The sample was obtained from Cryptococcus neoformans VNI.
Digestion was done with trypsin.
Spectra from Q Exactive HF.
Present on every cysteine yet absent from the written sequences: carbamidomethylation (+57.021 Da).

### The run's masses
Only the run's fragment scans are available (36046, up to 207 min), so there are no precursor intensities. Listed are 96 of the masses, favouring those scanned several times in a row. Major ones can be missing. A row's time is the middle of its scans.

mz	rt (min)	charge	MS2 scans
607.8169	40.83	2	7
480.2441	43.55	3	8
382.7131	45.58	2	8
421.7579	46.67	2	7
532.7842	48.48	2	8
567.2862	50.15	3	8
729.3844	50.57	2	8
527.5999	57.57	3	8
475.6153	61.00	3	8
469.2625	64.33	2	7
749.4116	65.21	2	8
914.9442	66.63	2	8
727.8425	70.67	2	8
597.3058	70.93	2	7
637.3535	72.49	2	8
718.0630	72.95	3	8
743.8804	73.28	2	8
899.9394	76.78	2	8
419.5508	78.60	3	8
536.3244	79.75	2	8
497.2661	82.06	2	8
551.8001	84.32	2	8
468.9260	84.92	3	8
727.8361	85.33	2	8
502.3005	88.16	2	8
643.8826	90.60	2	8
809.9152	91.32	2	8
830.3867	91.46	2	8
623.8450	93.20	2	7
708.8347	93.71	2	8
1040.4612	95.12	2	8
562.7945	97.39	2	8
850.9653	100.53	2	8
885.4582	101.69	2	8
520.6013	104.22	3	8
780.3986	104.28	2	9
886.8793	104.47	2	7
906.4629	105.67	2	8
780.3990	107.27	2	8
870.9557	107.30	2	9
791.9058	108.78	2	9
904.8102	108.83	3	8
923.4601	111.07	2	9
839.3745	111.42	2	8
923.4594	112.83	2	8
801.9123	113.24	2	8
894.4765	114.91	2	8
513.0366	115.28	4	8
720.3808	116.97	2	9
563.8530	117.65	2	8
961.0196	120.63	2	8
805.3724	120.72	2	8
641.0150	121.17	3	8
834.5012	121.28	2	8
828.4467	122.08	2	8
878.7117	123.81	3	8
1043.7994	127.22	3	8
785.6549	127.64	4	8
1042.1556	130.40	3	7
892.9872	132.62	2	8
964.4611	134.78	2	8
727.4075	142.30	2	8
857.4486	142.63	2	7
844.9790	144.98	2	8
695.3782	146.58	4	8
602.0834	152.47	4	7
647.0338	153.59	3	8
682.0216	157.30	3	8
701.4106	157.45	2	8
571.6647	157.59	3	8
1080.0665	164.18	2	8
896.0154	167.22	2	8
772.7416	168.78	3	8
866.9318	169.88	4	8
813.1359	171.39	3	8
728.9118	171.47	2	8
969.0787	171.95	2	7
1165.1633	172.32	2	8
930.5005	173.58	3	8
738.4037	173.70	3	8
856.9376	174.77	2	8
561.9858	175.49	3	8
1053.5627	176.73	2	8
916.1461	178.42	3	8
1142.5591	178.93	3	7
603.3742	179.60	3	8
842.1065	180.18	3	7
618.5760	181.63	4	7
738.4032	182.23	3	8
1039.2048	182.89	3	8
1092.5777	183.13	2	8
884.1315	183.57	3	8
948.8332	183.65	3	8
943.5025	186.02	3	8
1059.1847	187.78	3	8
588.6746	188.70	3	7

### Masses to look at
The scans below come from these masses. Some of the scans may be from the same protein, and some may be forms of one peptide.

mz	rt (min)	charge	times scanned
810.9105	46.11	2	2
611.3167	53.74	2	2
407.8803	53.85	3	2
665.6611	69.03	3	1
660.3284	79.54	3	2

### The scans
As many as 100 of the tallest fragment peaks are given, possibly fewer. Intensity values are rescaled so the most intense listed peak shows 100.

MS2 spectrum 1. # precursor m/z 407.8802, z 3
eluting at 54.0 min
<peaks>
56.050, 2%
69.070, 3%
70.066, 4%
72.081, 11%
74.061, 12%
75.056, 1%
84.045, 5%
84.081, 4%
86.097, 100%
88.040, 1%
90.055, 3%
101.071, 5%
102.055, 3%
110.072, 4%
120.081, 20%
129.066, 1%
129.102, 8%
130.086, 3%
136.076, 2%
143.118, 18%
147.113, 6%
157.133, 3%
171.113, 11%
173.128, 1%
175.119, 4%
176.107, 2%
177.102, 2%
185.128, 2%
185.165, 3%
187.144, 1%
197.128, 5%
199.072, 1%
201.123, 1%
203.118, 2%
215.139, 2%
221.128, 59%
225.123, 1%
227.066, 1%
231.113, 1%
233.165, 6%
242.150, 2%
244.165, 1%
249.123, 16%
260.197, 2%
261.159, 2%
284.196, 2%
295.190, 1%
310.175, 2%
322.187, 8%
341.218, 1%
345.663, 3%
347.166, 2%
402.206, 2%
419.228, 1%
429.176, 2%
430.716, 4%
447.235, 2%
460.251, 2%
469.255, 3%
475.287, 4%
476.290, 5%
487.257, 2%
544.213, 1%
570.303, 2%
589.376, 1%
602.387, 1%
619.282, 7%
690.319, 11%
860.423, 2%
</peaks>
Rank 1: TFIGIAGDHYK
Confidence: 0.99
Source protein: Hydroxymethylglutaryl-CoA synthase (CNAG_03311, J9VPZ2)
Fragment matches:
mz,ion
74.061,y1 2+
84.081,K-NH3 immonium
86.097,L/I immonium
88.040,D immonium
101.071,int(AG-CO)
110.072,H immonium
120.081,F immonium
129.066,int(AG)
129.102,y1-H2O
130.086,y1-NH3
136.076,Y immonium
143.118,int(IG-CO)
147.113,y1
157.133,int(IA-CO)
171.113,int(IG)
185.128,int(IA)
221.128,a2
231.113,b2-H2O
233.165,int(FI-CO)
242.150,int(GIA)
249.123,b2
261.159,int(FI)
284.196,int(IGI)
310.175,y2
345.663,y6 2+
402.206,y7 2+
419.228,b4
430.716,y8 2+
447.235,y3
487.257,y9 2+
619.282,y5
690.319,y6
860.423,y8

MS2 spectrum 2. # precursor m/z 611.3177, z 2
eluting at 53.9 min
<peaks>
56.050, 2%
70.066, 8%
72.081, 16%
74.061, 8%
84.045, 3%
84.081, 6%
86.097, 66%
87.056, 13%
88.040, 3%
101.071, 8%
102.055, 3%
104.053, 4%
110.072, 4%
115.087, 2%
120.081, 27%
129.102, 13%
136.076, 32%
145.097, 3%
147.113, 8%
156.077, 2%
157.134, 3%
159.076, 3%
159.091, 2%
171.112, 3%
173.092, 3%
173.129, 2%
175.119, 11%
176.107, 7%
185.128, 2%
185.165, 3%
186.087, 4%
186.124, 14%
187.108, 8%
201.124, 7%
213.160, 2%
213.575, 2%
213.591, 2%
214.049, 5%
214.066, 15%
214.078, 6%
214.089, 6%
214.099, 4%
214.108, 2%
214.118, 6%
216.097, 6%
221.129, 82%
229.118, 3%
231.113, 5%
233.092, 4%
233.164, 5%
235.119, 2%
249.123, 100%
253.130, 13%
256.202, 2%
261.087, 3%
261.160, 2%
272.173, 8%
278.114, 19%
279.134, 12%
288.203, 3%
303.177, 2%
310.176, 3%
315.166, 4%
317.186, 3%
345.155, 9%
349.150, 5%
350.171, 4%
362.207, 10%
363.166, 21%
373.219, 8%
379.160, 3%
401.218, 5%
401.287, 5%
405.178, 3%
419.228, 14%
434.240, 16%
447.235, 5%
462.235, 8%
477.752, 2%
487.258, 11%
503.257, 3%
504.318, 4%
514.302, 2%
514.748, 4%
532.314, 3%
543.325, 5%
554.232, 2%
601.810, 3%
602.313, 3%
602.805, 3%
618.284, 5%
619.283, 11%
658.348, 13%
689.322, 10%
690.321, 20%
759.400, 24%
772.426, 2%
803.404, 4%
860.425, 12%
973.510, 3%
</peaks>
Same neutral mass as scan 1, at another charge and at about the same time. The peaks in common include that scan's b4, y1, y2, y3, y5, y6, y8 and y9 2+.
Rank 1: TFIGIAGDHYK
Confidence: 0.99
Source protein: Hydroxymethylglutaryl-CoA synthase (CNAG_03311, J9VPZ2)
Fragment matches:
mz,ion
74.061,a1
84.081,K-NH3 immonium
86.097,L/I immonium
88.040,D immonium
110.072,H immonium
120.081,F immonium
129.102,y1-H2O
136.076,Y immonium
147.113,y1
157.134,int(IA-CO)
171.112,int(IG)
185.128,int(IA)
221.129,a2
231.113,b2-H2O
233.164,int(FI-CO)
249.123,b2
261.160,int(FI)
310.176,y2
362.207,b3
401.218,b4-H2O
419.228,b4
447.235,y3
487.258,y9 2+
504.318,a5
514.302,b5-H2O
532.314,b5
602.313,prec-H2O 2+
602.805,prec-NH3 2+
619.283,y5
690.321,y6
803.404,y7
860.425,y8
973.510,y9

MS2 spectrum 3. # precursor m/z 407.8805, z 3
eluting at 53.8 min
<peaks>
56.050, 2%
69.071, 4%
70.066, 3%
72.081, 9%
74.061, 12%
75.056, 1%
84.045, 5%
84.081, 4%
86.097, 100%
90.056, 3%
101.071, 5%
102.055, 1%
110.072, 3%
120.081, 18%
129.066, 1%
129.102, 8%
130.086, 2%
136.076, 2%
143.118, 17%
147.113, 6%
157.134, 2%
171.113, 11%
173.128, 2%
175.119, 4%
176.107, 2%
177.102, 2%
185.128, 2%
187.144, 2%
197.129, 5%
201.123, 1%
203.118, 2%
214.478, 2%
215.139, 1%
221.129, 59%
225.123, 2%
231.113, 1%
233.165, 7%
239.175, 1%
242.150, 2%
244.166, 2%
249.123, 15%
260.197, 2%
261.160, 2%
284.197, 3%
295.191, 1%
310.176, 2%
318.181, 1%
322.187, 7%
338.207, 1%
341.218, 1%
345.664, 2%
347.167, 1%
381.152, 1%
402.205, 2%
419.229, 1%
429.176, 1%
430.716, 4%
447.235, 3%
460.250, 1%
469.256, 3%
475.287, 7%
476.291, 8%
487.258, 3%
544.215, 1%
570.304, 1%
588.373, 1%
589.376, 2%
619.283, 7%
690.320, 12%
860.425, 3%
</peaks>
Same precursor as scan 1 and at about the same time. Shared peaks include that scan's y3, y5, y6, y6 2+, y7 2+, y8, y8 2+ and y9 2+.
Rank 1: TFIGIAGDHYK
Confidence: 0.99
Source protein: Hydroxymethylglutaryl-CoA synthase (CNAG_03311, J9VPZ2)
Fragment matches:
mz,ion
74.061,y1 2+
84.081,K-NH3 immonium
86.097,L/I immonium
101.071,int(AG-CO)
110.072,H immonium
120.081,F immonium
129.066,int(AG)
129.102,y1-H2O
130.086,y1-NH3
136.076,Y immonium
143.118,int(IG-CO)
147.113,y1
157.134,int(IA-CO)
171.113,int(IG)
185.128,int(IA)
221.129,a2
231.113,b2-H2O
233.165,int(FI-CO)
242.150,int(GIA)
249.123,b2
261.160,int(FI)
284.197,int(IGI)
310.176,y2
318.181,int(FIG)
345.664,y6 2+
381.152,int(AGDH)
402.205,y7 2+
419.229,b4
430.716,y8 2+
447.235,y3
487.258,y9 2+
619.283,y5
690.320,y6
860.425,y8

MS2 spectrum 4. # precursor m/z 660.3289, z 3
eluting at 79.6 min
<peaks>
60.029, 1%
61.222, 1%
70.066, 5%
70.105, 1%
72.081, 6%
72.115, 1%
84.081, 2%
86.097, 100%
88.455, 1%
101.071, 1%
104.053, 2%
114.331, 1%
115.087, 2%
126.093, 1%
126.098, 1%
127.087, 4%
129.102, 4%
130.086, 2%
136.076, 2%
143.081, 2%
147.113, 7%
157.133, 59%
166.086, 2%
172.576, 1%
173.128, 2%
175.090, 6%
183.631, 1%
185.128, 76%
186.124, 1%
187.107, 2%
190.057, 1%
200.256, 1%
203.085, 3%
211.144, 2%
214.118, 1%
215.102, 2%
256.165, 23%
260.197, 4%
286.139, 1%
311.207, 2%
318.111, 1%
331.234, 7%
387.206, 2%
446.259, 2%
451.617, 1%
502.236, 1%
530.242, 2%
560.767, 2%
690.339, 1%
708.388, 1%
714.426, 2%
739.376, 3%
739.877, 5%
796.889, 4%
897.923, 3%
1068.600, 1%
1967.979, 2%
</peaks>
Rank 1: LAAMDVRPCQEYVDALK
Confidence: 0.99
Source protein: Hydroxymethylglutaryl-CoA synthase (CNAG_03311, J9VPZ2)
Fragment matches:
mz,ion
70.066,P immonium
72.081,V immonium
84.081,K-NH3 immonium
86.097,L/I immonium
101.071,Q immonium
104.053,M immonium
115.087,int(AA-CO)
129.102,y1-H2O
130.086,y1-NH3
136.076,Y immonium
143.081,int(AA)
147.113,y1
157.133,a2
175.090,int(AM-CO)
185.128,b2
187.107,int(DV-CO)
203.085,int(AM)
215.102,int(DV)
256.165,b3
260.197,y2
286.139,int(VDA)
318.111,int(AMD)
331.234,y3
387.206,b4
446.259,y4
502.236,b5
708.388,y6
739.376,y12 2+
739.877,y12 2+ M+1
796.889,y13 2+
897.923,y15 2+

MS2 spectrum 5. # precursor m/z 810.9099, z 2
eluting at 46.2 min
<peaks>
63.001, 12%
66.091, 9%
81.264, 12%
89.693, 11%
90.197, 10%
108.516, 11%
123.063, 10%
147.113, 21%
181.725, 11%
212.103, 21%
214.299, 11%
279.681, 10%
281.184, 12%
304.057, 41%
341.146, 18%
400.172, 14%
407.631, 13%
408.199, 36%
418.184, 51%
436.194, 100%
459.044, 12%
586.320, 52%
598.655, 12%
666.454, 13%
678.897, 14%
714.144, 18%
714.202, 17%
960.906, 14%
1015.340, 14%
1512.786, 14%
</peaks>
Rank 1: NPSHPAFANVPENVK
Confidence: 0.90
Source protein: Hydroxymethylglutaryl-CoA synthase (CNAG_03311, J9VPZ2)
Fragment matches:
mz,ion
147.113,y1
212.103,b2
341.146,int(PEN)
408.199,a4
418.184,b4-H2O
436.194,b4
586.320,y5

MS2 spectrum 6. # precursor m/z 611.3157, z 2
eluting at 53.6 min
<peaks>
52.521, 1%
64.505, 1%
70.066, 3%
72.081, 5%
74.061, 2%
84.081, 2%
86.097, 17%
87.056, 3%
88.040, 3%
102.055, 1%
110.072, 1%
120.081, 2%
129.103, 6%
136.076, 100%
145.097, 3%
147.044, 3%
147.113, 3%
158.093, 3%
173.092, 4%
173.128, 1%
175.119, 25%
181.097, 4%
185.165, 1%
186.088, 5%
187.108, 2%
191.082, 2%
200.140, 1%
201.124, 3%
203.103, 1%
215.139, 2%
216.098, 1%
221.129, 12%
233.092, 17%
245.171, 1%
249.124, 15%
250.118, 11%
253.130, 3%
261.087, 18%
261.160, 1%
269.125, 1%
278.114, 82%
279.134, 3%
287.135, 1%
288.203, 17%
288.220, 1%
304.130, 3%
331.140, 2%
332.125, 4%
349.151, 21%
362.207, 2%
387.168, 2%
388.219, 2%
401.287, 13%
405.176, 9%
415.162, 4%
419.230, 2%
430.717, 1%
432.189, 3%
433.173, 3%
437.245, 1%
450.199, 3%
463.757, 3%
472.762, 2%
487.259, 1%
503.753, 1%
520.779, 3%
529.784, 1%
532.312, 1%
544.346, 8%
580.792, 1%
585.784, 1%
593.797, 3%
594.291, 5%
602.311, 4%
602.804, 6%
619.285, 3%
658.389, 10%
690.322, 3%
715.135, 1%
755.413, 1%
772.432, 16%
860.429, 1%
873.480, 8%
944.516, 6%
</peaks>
The same neutral mass as scan 1, at another charge and at about the same time. Shared peaks include scan 1's b2, b4, y1, y5, y6, y8, y8 2+ and y9 2+.
Rank 1: TFIGIAGDHYK
Confidence: 0.98
Source protein: Hydroxymethylglutaryl-CoA synthase (CNAG_03311, J9VPZ2)
Fragment matches:
mz,ion
74.061,a1
84.081,K-NH3 immonium
86.097,L/I immonium
88.040,D immonium
110.072,H immonium
120.081,F immonium
129.103,y1-H2O
136.076,Y immonium
147.113,y1
221.129,a2
249.124,b2
362.207,b3
419.230,b4
430.717,y8 2+
487.259,y9 2+
532.312,b5
602.311,prec-H2O 2+
602.804,prec-NH3 2+
619.285,y5
690.322,y6
860.429,y8

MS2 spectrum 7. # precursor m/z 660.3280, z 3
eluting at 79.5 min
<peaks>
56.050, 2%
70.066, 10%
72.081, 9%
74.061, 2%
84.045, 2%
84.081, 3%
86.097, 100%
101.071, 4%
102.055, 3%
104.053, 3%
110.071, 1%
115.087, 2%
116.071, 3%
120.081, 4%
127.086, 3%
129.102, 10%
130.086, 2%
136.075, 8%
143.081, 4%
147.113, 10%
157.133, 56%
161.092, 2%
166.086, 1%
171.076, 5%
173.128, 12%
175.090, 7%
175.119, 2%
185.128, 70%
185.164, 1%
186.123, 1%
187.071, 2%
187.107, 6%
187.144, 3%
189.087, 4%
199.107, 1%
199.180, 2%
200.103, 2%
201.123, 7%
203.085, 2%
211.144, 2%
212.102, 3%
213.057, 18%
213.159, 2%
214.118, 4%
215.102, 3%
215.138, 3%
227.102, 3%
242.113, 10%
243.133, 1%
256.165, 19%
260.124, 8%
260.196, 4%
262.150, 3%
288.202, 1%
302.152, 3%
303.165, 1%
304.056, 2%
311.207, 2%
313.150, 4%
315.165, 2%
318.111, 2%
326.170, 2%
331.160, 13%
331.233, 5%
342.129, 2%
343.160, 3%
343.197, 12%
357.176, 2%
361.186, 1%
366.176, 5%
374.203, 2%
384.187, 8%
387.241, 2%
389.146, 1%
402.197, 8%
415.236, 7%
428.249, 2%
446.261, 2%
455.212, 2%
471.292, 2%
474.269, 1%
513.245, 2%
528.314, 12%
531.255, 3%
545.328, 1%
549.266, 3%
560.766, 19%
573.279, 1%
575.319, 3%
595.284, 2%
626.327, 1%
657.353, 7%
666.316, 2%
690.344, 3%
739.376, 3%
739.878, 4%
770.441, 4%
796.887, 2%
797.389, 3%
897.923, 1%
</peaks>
Same precursor as scan 4 and at about the same time. Recurring here: scan 4's b3, y1, y2, y3, y4, y12 2+, y13 2+ and y15 2+.
Rank 1: LAAMDVRPCQEYVDALK
Confidence: 0.99
Source protein: Hydroxymethylglutaryl-CoA synthase (CNAG_03311, J9VPZ2)
Fragment matches:
mz,ion
70.066,P immonium
72.081,V immonium
74.061,y1 2+
84.045,E-H2O immonium
84.081,K-NH3 immonium
86.097,L/I immonium
101.071,Q immonium
102.055,E immonium
104.053,M immonium
115.087,int(AA-CO)
129.102,y1-H2O
130.086,y1-NH3
136.075,Y immonium
143.081,int(AA)
147.113,y1
157.133,a2
175.090,int(AM-CO)
185.128,b2
187.071,int(DA)
187.107,int(DV-CO)
203.085,int(AM)
215.102,int(DV)
256.165,b3
260.196,y2
318.111,int(AMD)
331.233,y3
389.146,int(AAMD)
428.249,y4-H2O
446.261,y4
545.328,y5
739.376,y12 2+
739.878,y12 2+ M+1
796.887,y13 2+
797.389,y13 2+ M+1
897.923,y15 2+

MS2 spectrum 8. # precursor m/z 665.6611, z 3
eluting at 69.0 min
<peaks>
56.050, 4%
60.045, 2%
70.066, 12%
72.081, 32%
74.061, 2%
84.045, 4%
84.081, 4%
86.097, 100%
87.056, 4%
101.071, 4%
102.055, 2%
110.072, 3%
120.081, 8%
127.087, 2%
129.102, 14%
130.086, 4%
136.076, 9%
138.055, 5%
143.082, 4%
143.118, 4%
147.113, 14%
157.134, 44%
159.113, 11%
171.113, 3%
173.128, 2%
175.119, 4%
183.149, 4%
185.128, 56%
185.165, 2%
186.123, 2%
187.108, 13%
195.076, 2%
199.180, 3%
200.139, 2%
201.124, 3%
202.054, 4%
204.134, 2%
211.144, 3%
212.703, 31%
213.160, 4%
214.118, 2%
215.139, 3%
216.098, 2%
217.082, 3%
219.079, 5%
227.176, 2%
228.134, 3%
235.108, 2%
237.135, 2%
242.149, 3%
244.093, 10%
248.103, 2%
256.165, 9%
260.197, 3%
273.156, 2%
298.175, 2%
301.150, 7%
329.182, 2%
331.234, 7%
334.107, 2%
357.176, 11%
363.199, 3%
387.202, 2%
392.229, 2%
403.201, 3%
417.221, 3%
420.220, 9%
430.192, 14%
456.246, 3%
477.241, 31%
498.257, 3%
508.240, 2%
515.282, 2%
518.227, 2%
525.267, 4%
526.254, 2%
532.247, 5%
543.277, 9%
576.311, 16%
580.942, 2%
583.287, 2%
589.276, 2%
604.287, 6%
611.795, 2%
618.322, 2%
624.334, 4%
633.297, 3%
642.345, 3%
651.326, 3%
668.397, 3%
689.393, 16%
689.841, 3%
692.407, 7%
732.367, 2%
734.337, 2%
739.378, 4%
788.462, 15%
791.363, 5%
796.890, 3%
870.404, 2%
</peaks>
Relative to scan 4, this peptide measures about 16.00 Da heavier. Recurring here: that scan's b2, b3, y1, y2, y3, y12 2+ and y13 2+. Shifted by that mass: that scan's b4 to 403.201, b5 to 518.227.
Rank 1: LAAM[Oxidation]DVRPCQEYVDALK
Confidence: 0.99
Source protein: Hydroxymethylglutaryl-CoA synthase (CNAG_03311, J9VPZ2)
Fragment matches:
mz,ion
70.066,P immonium
72.081,V immonium
74.061,y1 2+
84.045,E-H2O immonium
84.081,K-NH3 immonium
86.097,L/I immonium
101.071,Q immonium
102.055,E immonium
129.102,y1-H2O
130.086,y1-NH3
136.076,Y immonium
143.082,int(AA)
147.113,y1
157.134,a2
185.128,b2
219.079,int(AM[Oxidation])
256.165,b3
260.197,y2
331.234,y3
334.107,int(AM[Oxidation]D)
387.202,b7 2+
403.201,b4
518.227,b5
604.287,y15 3+
611.795,y10 2+
689.841,y11 2+
739.378,y12 2+
796.890,y13 2+
870.404,y14 2+

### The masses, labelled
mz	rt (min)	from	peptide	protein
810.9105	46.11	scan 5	NPSHPAFANVPENVK	Hydroxymethylglutaryl-CoA synthase (J9VPZ2)
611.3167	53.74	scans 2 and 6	TFIGIAGDHYK	Hydroxymethylglutaryl-CoA synthase (J9VPZ2)
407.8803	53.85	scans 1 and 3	TFIGIAGDHYK	Hydroxymethylglutaryl-CoA synthase (J9VPZ2)
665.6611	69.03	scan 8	LAAM[Oxidation]DVRPCQEYVDALK	Hydroxymethylglutaryl-CoA synthase (J9VPZ2)
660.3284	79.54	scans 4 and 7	LAAMDVRPCQEYVDALK	Hydroxymethylglutaryl-CoA synthase (J9VPZ2)

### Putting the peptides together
- Scans 1, 2, 3, 4, 5, 6, 7 and 8: 3 peptides of Hydroxymethylglutaryl-CoA synthase (CNAG_03311, J9VPZ2). These scans cover residues 312-326, 342-352 and 429-445 of its 490 residues.